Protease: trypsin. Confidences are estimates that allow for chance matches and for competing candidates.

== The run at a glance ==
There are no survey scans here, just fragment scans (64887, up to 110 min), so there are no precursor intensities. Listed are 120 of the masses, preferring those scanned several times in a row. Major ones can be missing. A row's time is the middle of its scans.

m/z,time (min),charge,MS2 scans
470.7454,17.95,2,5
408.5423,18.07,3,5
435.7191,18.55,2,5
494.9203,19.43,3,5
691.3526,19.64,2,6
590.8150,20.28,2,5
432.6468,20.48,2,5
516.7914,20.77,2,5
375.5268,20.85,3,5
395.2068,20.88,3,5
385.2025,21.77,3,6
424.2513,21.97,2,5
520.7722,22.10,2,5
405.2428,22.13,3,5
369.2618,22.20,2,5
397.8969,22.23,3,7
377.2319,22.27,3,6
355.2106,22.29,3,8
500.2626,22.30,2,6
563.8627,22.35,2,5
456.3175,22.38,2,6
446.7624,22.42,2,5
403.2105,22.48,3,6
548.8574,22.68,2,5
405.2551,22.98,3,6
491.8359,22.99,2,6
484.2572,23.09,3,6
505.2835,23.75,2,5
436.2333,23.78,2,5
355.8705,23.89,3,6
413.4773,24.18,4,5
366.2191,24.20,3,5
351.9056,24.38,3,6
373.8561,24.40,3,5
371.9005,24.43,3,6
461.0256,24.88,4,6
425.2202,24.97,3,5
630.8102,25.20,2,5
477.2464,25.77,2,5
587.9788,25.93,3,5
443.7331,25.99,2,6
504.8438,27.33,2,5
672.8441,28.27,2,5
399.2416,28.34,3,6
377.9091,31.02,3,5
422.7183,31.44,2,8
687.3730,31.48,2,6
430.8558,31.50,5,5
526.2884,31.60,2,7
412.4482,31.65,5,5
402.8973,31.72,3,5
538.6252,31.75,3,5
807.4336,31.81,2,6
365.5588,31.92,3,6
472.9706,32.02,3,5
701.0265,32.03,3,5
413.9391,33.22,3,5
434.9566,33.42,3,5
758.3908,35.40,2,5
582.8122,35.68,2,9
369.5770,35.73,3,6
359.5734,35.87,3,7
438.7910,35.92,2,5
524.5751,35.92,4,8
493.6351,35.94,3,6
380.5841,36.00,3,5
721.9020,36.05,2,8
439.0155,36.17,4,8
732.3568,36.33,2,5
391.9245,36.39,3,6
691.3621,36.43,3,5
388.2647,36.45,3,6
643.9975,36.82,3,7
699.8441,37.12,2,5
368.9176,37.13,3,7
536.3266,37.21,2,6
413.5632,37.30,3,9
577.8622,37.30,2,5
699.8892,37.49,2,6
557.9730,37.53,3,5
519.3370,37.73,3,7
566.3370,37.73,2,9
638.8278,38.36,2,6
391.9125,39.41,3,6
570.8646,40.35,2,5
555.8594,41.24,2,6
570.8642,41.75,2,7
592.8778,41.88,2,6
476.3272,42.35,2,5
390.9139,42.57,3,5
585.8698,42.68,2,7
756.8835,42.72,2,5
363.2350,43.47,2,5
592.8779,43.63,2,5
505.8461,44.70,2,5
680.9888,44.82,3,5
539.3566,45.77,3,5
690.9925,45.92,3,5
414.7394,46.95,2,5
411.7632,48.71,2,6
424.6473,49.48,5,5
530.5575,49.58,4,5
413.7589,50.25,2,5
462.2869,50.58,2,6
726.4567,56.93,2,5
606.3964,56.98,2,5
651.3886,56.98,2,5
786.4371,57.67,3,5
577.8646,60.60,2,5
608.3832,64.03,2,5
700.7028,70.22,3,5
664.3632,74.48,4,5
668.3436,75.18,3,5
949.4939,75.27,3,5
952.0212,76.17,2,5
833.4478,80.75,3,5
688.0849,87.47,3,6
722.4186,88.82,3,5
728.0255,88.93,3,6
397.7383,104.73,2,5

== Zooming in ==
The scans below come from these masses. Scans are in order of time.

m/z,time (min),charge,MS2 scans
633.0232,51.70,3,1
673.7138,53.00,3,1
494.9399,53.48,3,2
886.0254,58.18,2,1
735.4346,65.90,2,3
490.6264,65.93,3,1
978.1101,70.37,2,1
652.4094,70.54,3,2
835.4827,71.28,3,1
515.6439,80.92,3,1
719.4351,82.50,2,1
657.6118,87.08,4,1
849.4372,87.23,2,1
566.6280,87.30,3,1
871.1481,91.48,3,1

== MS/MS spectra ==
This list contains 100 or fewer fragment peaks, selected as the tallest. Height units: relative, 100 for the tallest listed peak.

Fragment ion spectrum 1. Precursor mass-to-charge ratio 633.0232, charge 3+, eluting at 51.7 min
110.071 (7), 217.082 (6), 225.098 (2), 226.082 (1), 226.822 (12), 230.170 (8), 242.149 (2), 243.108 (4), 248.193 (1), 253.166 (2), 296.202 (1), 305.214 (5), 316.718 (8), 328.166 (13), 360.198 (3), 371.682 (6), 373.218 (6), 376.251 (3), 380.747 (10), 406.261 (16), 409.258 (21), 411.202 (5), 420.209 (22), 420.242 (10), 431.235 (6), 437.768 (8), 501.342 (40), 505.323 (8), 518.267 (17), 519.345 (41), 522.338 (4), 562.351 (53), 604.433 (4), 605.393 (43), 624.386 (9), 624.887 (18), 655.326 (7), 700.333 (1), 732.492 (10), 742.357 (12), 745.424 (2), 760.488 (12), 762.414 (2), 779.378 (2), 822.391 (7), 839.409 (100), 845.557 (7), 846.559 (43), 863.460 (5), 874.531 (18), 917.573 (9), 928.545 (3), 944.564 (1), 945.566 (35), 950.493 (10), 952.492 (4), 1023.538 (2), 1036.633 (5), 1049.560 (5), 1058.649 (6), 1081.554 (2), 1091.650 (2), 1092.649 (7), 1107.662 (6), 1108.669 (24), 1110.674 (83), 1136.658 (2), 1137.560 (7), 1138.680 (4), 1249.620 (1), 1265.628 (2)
What it could be:
1) [TMTpro]-TLLQGGAIPSHSAGGAR (99%)
Labelled peaks: [(110.071, "Imm-H"), (225.098, "internal SH"), (242.149, "internal LQ"), (243.108, "internal QGG"), (305.214, "whole tag"), (328.166, "y7++"), (360.198, "y4+"), (371.682, "y8++"), (406.261, "b1+"), (411.202, "y9-H2O++"), (420.209, "y9++"), (431.235, "y5+"), (518.267, "y6+"), (519.345, "b2+"), (604.433, "a3+"), (655.326, "y7+"), (732.492, "a4+"), (742.357, "y8+"), (760.488, "b4+"), (822.391, "y9-NH3+"), (839.409, "y9+"), (874.531, "b6+"), (917.573, "a7+"), (928.545, "b7-NH3+"), (945.566, "b7+"), (952.492, "y10+"), (1023.538, "y11+"), (1058.649, "b8+"), (1138.680, "b9-NH3+"), (1265.628, "y14+")]

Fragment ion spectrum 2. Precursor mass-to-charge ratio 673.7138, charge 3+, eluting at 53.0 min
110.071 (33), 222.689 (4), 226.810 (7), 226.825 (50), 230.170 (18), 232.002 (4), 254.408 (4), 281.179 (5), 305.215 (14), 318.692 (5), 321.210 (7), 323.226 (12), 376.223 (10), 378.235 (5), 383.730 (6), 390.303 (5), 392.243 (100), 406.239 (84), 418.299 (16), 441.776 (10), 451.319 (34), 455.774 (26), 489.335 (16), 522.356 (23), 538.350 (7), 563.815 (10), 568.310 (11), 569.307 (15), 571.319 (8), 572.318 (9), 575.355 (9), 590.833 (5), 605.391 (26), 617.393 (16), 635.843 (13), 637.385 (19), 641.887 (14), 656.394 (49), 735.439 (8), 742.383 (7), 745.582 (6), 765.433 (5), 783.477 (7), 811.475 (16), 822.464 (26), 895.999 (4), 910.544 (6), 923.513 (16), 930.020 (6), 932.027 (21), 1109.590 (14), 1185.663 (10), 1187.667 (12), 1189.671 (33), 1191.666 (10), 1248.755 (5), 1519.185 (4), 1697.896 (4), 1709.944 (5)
What it could be:
1) [TMTpro]-IAQGHVWTGQDAK[TMTpro] (99%)
Labelled peaks: [(110.071, "Imm-H"), (305.215, "whole tag"), (390.303, "a1+"), (406.239, "b5++"), (418.299, "b1+"), (451.319, "y1+"), (455.774, "b6++"), (489.335, "b2+"), (522.356, "y2+"), (617.393, "b3+"), (637.385, "y3+"), (783.477, "a5+"), (811.475, "b5+"), (822.464, "y5+"), (910.544, "b6+"), (923.513, "y6+"), (1109.590, "y7+")]

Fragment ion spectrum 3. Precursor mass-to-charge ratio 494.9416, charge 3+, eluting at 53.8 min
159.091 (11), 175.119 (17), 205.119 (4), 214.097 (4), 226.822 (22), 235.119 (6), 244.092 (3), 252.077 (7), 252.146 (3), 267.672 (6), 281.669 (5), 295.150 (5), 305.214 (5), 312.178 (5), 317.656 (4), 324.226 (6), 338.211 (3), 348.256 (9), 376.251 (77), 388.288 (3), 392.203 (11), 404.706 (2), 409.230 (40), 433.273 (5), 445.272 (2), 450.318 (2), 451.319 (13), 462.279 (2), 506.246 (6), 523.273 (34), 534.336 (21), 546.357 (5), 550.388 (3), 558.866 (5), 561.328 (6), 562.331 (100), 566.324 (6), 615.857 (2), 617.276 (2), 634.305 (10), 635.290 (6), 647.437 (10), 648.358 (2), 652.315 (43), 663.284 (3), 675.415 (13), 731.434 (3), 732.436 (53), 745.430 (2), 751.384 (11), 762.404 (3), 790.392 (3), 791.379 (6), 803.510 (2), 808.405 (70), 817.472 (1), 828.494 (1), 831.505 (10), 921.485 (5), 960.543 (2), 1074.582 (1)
What it could be:
1) [TMTpro]-AWIGVENPHR (99%)
Labelled peaks: [(159.091, "Imm-W"), (175.119, "y1+"), (205.119, "y3++"), (235.119, "internal PH"), (244.092, "internal EN"), (295.150, "y2-NH3+"), (305.214, "whole tag"), (312.178, "y2+"), (317.656, "y5-H2O++"), (348.256, "a1+"), (376.251, "b1+"), (392.203, "y3-NH3+"), (404.706, "y7++"), (409.230, "y3+"), (506.246, "y4-NH3+"), (523.273, "y4+"), (534.336, "a2+"), (562.331, "b2+"), (634.305, "y5-H2O+"), (635.290, "y5-NH3+"), (652.315, "y5+"), (675.415, "b3+"), (732.436, "b4+"), (751.384, "y6+"), (790.392, "y7-H2O+"), (791.379, "y7-NH3+"), (803.510, "a5+"), (808.405, "y7+"), (831.505, "b5+"), (921.485, "y8+"), (960.543, "b6+"), (1074.582, "b7+")]

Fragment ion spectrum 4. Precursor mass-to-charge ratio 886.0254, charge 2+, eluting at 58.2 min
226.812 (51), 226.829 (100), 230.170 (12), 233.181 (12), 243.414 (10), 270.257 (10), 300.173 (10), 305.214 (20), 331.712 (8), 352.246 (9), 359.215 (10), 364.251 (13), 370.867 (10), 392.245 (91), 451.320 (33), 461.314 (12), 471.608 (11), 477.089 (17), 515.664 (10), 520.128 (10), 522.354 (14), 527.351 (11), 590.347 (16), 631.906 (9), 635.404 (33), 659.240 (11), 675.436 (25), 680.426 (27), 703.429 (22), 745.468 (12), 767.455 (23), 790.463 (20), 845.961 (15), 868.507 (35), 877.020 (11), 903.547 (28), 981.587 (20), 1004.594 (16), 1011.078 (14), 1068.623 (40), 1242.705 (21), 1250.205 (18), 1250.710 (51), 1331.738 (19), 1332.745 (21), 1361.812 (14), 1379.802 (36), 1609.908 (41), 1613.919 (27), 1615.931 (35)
What it could be:
1) [TMTpro]-SPTISITSGTAK[TMTpro] (99%)
Labelled peaks: [(305.214, "whole tag"), (364.251, "a1+"), (392.245, "b1+"), (451.320, "y1+"), (522.354, "y2+"), (590.347, "b3+"), (675.436, "a4+"), (680.426, "y4+"), (703.429, "b4+"), (767.455, "y5+"), (790.463, "b5+"), (868.507, "y6+"), (877.020, "parent-H2O++"), (903.547, "b6+"), (981.587, "y7+"), (1004.594, "b7+"), (1068.623, "y8+"), (1379.802, "y11+")]

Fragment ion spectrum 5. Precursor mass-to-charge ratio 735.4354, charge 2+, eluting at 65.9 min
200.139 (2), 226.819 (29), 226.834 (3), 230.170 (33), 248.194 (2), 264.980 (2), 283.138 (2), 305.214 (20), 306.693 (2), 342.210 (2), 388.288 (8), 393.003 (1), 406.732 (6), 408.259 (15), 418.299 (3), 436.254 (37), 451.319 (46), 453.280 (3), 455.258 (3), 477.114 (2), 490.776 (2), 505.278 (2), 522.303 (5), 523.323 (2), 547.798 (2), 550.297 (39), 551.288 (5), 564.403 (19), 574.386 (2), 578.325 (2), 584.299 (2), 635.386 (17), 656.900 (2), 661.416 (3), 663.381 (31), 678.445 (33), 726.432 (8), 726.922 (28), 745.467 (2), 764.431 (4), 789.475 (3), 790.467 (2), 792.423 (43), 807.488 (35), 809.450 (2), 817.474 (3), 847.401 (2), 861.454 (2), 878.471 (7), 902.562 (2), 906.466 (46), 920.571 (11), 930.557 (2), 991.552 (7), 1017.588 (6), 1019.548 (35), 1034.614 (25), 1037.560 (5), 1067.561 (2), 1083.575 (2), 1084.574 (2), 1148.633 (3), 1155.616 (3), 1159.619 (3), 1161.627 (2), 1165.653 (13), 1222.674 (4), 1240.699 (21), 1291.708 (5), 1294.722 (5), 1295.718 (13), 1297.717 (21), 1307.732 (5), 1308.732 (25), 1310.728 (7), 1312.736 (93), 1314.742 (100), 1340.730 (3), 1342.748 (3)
What it could be:
1) [TMTpro]-MNIENLK[TMTpro] (95%)
Labelled peaks: [(305.214, "whole tag"), (408.259, "a1+"), (436.254, "b1+"), (451.319, "y1+"), (522.303, "a2+"), (550.297, "b2+"), (564.403, "y2+"), (635.386, "a3+"), (661.416, "y3-NH3+"), (663.381, "b3+"), (678.445, "y3+"), (726.432, "parent-H2O++"), (726.922, "parent-NH3++"), (764.431, "a4+"), (789.475, "y4-H2O+"), (790.467, "y4-NH3+"), (792.423, "b4+"), (807.488, "y4+"), (878.471, "a5+"), (902.562, "y5-H2O+"), (906.466, "b5+"), (920.571, "y5+"), (991.552, "a6+"), (1017.588, "y6-NH3+"), (1019.548, "b6+"), (1034.614, "y6+")]

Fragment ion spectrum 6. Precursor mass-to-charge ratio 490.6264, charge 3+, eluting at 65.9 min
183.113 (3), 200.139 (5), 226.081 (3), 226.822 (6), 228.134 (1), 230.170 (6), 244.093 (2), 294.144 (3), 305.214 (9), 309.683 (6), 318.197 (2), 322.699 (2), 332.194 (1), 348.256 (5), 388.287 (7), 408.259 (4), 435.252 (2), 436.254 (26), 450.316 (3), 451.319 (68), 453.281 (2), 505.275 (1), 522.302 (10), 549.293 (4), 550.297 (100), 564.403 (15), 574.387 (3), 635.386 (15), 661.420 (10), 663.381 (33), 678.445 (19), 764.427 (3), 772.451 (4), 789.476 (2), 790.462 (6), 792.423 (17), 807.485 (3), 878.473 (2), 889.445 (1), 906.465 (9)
Same neutral mass as scan 5, in a different charge state and at about the same time. Shared peaks include scan 5's b2+, b3+, b4+, b5+, y1+, y2+, y3+ and y4+.
What it could be:
1) [TMTpro]-MNIENLK[TMTpro] (95%)
Labelled peaks: [(200.139, "internal NI-CO"), (226.081, "internal EN-H2O"), (228.134, "internal NI"), (244.093, "internal EN"), (305.214, "whole tag"), (408.259, "a1+"), (436.254, "b1+"), (451.319, "y1+"), (522.302, "a2+"), (550.297, "b2+"), (564.403, "y2+"), (635.386, "a3+"), (661.420, "y3-NH3+"), (663.381, "b3+"), (678.445, "y3+"), (764.427, "a4+"), (789.476, "y4-H2O+"), (790.462, "y4-NH3+"), (792.423, "b4+"), (807.485, "y4+"), (878.473, "a5+"), (889.445, "b5-NH3+"), (906.465, "b5+")]

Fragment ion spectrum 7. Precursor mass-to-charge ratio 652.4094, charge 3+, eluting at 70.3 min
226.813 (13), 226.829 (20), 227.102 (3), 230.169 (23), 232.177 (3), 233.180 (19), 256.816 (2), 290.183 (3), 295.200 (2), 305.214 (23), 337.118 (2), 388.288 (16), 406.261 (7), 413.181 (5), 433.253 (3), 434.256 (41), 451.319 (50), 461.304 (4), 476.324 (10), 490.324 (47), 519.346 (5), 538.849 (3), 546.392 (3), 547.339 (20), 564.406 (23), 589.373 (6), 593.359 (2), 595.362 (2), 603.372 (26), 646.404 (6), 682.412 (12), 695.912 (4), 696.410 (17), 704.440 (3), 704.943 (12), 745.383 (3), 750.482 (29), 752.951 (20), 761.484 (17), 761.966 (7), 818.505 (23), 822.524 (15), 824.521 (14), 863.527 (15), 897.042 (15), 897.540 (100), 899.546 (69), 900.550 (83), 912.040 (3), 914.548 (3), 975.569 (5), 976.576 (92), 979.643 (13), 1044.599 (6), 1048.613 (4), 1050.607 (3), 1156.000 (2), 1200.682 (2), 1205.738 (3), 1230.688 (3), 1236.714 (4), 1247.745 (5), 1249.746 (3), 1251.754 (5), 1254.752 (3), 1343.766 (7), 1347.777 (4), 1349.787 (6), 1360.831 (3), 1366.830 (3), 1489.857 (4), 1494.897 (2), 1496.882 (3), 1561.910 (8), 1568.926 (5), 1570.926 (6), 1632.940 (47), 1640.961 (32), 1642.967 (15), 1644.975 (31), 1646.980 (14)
What it could be:
1) [TMTpro]-EIK[TMTpro]PEWLK[TMTpro] (99%)
Labelled peaks: [(305.214, "whole tag"), (406.261, "a1+"), (413.181, "internal PEW"), (434.256, "b1+"), (451.319, "y1+"), (490.324, "b3++"), (519.346, "a2+"), (538.849, "b4++"), (546.392, "y2-H2O+"), (547.339, "b2+"), (564.406, "y2+"), (603.372, "b5++"), (646.404, "parent-H2O+++"), (696.410, "b6++"), (704.943, "y6++"), (750.482, "y3+"), (752.951, "b7++"), (761.484, "y7++"), (976.576, "y5+"), (979.643, "b3+"), (1205.738, "b5+")]

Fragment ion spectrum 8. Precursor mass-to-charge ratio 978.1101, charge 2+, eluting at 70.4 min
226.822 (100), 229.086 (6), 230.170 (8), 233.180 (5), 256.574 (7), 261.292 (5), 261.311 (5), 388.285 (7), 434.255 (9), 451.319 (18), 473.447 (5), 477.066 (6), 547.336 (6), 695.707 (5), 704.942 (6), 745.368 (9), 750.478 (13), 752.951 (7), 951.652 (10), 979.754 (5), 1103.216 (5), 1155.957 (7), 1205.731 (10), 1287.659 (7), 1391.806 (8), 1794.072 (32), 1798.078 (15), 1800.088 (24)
Same neutral mass as scan 7, in a different charge state and at about the same time. Shared peaks include scan 7's b1+, b2+, b5+, b7++, y1+, y3+ and y6++.
What it could be:
1) [TMTpro]-EIK[TMTpro]PEWLK[TMTpro] (95%)
Labelled peaks: [(434.255, "b1+"), (451.319, "y1+"), (547.336, "b2+"), (704.942, "y6++"), (750.478, "y3+"), (752.951, "b7++"), (951.652, "a3+"), (1205.731, "b5+"), (1391.806, "b6+")]

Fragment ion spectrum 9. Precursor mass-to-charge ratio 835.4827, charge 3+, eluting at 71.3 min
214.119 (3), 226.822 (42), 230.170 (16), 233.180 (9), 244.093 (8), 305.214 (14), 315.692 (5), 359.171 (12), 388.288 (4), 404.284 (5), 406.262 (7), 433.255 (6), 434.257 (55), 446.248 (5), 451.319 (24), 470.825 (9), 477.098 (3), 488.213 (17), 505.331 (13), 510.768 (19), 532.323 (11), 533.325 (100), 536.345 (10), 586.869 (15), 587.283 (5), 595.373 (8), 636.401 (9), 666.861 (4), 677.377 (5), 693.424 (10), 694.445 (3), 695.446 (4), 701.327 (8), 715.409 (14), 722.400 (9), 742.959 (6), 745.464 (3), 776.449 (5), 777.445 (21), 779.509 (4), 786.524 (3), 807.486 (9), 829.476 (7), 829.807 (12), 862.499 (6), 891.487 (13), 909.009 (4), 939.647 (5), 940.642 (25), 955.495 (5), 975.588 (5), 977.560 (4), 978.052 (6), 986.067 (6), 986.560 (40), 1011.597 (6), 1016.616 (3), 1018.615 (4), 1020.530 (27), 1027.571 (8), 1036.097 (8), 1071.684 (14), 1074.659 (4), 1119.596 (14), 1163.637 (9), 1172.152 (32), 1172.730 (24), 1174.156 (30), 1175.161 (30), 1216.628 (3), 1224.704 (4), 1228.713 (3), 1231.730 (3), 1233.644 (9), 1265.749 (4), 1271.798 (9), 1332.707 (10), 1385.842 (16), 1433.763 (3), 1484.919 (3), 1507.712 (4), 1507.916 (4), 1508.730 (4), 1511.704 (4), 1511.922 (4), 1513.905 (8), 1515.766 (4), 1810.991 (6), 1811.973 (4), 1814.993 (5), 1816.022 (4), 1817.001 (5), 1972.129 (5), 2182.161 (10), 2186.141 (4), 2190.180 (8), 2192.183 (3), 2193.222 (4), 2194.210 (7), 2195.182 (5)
What it could be:
1) [TMTpro]-EVPFNEVNVTMGK[TMTpro]K[TMTpro] (99%)
Labelled peaks: [(214.119, "internal VN"), (244.093, "internal NE"), (305.214, "whole tag"), (359.171, "internal PFN"), (406.262, "a1+"), (434.257, "b1+"), (451.319, "y1+"), (470.825, "y3++"), (488.213, "internal PFNE"), (505.331, "a2+"), (533.325, "b2+"), (536.345, "y4++"), (586.869, "y5++"), (587.283, "internal PFNEV"), (636.401, "y6++"), (693.424, "y7++"), (701.327, "internal PFNEVN"), (742.959, "y8++"), (777.445, "b4+"), (807.486, "y9++"), (829.476, "parent-H2O+++"), (829.807, "parent-NH3+++"), (891.487, "b5+"), (940.642, "y3+"), (977.560, "y12-H2O++"), (978.052, "y12-NH3++"), (986.560, "y12++"), (1020.530, "b6+"), (1027.571, "b13++"), (1036.097, "y13++"), (1071.684, "y4+"), (1119.596, "b7+"), (1172.730, "y5+"), (1233.644, "b8+"), (1271.798, "y6+"), (1332.707, "b9+"), (1385.842, "y7+"), (1433.763, "b10+"), (1484.919, "y8+"), (1972.129, "y12+")]

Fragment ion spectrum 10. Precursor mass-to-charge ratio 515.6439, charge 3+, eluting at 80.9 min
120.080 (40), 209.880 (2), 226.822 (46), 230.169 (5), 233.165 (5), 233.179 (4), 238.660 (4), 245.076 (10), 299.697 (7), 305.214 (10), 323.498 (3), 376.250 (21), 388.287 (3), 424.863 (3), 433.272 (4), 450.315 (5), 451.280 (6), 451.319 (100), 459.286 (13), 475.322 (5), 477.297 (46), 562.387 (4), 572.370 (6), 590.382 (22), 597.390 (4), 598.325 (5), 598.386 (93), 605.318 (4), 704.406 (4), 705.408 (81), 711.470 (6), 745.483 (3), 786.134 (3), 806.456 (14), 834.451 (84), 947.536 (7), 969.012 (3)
What it could be:
1) [TMTpro]-ATIDELFK[TMTpro] (99%)
Labelled peaks: [(120.080, "Imm-F"), (245.076, "internal DE"), (299.697, "y2++"), (305.214, "whole tag"), (376.250, "b1+"), (451.319, "y1+"), (459.286, "b2-H2O+"), (477.297, "b2+"), (562.387, "a3+"), (572.370, "b3-H2O+"), (590.382, "b3+"), (598.386, "y2+"), (705.408, "b4+"), (711.470, "y3+"), (806.456, "a5+"), (834.451, "b5+"), (947.536, "b6+")]

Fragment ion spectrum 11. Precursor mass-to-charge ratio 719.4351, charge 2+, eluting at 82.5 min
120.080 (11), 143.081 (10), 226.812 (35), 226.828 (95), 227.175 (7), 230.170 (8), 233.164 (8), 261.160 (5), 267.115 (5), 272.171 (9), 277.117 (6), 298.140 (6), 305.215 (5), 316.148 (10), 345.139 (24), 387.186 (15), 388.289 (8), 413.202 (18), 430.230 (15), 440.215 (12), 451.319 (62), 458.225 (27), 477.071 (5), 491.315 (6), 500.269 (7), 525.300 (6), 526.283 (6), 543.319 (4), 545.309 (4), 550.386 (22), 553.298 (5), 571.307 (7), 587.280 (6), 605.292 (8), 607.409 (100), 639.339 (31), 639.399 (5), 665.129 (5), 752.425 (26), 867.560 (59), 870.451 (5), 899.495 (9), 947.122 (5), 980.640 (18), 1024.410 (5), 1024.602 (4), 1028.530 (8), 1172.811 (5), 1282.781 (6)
What it could be:
1) AASDLIFLGVK[TMTpro] (99%)
Labelled peaks: [(120.080, "Imm-F"), (143.081, "b2+"), (227.175, "internal LI"), (233.164, "internal IF-CO"), (261.160, "internal IF"), (298.140, "internal SDL-H2O"), (305.215, "whole tag"), (316.148, "internal SDL"), (345.139, "b4+"), (387.186, "internal ASDL"), (430.230, "a5+"), (440.215, "b5-H2O+"), (451.319, "y1+"), (458.225, "b5+"), (550.386, "y2+"), (553.298, "b6-H2O+"), (571.307, "b6+"), (607.409, "y3+"), (867.560, "y5+"), (980.640, "y6+")]

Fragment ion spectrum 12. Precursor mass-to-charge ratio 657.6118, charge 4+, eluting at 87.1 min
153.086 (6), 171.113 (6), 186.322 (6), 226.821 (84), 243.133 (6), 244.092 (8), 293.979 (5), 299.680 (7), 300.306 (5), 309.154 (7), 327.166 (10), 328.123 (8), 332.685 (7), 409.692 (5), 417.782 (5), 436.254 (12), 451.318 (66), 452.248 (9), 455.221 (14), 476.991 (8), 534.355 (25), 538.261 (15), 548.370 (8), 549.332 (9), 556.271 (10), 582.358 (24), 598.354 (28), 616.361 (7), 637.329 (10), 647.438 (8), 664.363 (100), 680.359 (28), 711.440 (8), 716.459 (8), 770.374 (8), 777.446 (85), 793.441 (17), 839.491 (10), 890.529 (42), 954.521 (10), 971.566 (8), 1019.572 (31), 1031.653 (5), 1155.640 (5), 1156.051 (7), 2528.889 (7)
What it could be:
1) [TMTpro]-MLDILEPTQQTVDQLM[Oxidation]K[TMTpro] (99%)
Labelled peaks: [(243.133, "internal LE"), (244.092, "internal DQ"), (299.680, "y2++"), (309.154, "internal PTQ-H2O"), (327.166, "internal PTQ"), (436.254, "b1+"), (451.318, "y1+"), (455.221, "internal PTQQ"), (534.355, "y2-CH4SO+"), (549.332, "b2+"), (556.271, "internal PTQQT"), (598.354, "y2+"), (647.438, "y3-CH4SO+"), (664.363, "b3+"), (711.440, "y3+"), (777.446, "b4+"), (839.491, "y4+"), (890.529, "b5+"), (954.521, "y5+"), (1019.572, "b6+")]

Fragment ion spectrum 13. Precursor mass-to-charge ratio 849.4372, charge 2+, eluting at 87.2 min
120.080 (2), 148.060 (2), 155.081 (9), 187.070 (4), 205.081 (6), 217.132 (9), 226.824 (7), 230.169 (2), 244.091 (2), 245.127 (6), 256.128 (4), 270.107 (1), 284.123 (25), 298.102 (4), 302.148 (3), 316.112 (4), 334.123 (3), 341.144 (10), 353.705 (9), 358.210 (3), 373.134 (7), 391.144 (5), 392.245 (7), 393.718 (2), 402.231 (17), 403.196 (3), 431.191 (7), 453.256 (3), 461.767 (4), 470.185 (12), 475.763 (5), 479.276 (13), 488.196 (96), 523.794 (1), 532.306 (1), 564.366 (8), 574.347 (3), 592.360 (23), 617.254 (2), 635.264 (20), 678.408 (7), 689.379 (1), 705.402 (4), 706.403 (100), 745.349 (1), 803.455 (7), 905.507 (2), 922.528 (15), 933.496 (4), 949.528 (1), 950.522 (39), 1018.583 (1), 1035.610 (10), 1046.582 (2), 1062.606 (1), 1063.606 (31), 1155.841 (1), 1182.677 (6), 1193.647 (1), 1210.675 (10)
What it could be:
1) [TMTpro]-SSINPFLFPGEGE (99%)
Labelled peaks: [(120.080, "Imm-F"), (148.060, "y1+"), (155.081, "internal PG"), (187.070, "y2-H2O+"), (205.081, "y2+"), (217.132, "internal PF-CO"), (244.091, "internal GEG"), (245.127, "internal PF"), (284.123, "internal PGE"), (302.148, "internal FPG"), (316.112, "y3-H2O+"), (334.123, "y3+"), (341.144, "internal PGEG"), (358.210, "internal PFL"), (373.134, "y4-H2O+"), (391.144, "y4+"), (392.245, "b1+"), (431.191, "internal FPGE"), (470.185, "y5-H2O+"), (479.276, "b2+"), (488.196, "y5+"), (564.366, "a3+"), (574.347, "b3-H2O+"), (592.360, "b3+"), (617.254, "y6-H2O+"), (635.264, "y6+"), (678.408, "a4+"), (689.379, "b4-NH3+"), (706.403, "b4+"), (803.455, "b5+"), (922.528, "a6+"), (933.496, "b6-NH3+"), (950.522, "b6+"), (1035.610, "a7+"), (1046.582, "b7-NH3+"), (1063.606, "b7+"), (1182.677, "a8+"), (1193.647, "b8-NH3+"), (1210.675, "b8+")]

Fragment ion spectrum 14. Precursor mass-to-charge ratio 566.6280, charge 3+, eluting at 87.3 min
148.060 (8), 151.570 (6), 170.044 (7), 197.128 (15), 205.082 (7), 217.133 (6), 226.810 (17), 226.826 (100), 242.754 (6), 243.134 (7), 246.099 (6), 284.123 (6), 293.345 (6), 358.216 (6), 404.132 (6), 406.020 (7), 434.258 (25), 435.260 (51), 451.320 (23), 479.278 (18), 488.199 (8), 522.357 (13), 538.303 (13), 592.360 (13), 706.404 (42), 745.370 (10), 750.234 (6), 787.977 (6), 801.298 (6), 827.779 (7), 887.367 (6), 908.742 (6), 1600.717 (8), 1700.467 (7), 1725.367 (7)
The same neutral mass as scan 13, in a different charge state and at about the same time. Recurring here: scan 13's b2+, b3+, b4+, y1+, y2+ and y5+.
What it could be:
1) [TMTpro]-SSINPFLFPGEGE (99%)
Labelled peaks: [(148.060, "y1+"), (205.082, "y2+"), (479.278, "b2+"), (488.199, "y5+"), (592.360, "b3+"), (706.404, "b4+")]

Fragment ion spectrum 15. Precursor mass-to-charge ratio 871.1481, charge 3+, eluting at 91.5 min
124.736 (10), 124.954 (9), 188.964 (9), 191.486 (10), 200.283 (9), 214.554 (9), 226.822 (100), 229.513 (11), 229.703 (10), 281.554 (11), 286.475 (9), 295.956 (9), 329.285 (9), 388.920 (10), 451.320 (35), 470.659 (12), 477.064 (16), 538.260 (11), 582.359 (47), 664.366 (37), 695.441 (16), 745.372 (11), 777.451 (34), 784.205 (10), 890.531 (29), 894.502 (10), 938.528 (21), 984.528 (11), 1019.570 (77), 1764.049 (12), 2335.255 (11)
Against scan 12, this peptide measures about 16.00 Da lighter. Recurring here: that scan's b3+, b4+, b5+, b6+ and y1+. Shifted by that mass: that scan's y2+ to 582.359, y3+ to 695.441, y5+ to 938.528.
What it could be:
1) [TMTpro]-MLDILEPTQQTVDQLMK[TMTpro] (99%)
Labelled peaks: [(451.320, "y1+"), (582.359, "y2+"), (664.366, "b3+"), (695.441, "y3+"), (777.451, "b4+"), (890.531, "b5+"), (938.528, "y5+"), (1019.570, "b6+")]

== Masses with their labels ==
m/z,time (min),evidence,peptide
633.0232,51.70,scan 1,[TMTpro]-TLLQGGAIPSHSAGGAR
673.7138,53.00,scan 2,[TMTpro]-IAQGHVWTGQDAK[TMTpro]
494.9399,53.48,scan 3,[TMTpro]-AWIGVENPHR
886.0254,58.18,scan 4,[TMTpro]-SPTISITSGTAK[TMTpro]
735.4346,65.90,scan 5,[TMTpro]-MNIENLK[TMTpro]
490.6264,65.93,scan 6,[TMTpro]-MNIENLK[TMTpro]
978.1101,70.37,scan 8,[TMTpro]-EIK[TMTpro]PEWLK[TMTpro]
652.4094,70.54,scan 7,[TMTpro]-EIK[TMTpro]PEWLK[TMTpro]
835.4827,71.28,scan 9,[TMTpro]-EVPFNEVNVTMGK[TMTpro]K[TMTpro]
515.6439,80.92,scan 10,[TMTpro]-ATIDELFK[TMTpro]
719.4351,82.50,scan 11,AASDLIFLGVK[TMTpro]
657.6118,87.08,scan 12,[TMTpro]-MLDILEPTQQTVDQLM[Oxidation]K[TMTpro]
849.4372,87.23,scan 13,[TMTpro]-SSINPFLFPGEGE
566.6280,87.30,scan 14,[TMTpro]-SSINPFLFPGEGE
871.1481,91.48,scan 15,[TMTpro]-MLDILEPTQQTVDQLMK[TMTpro]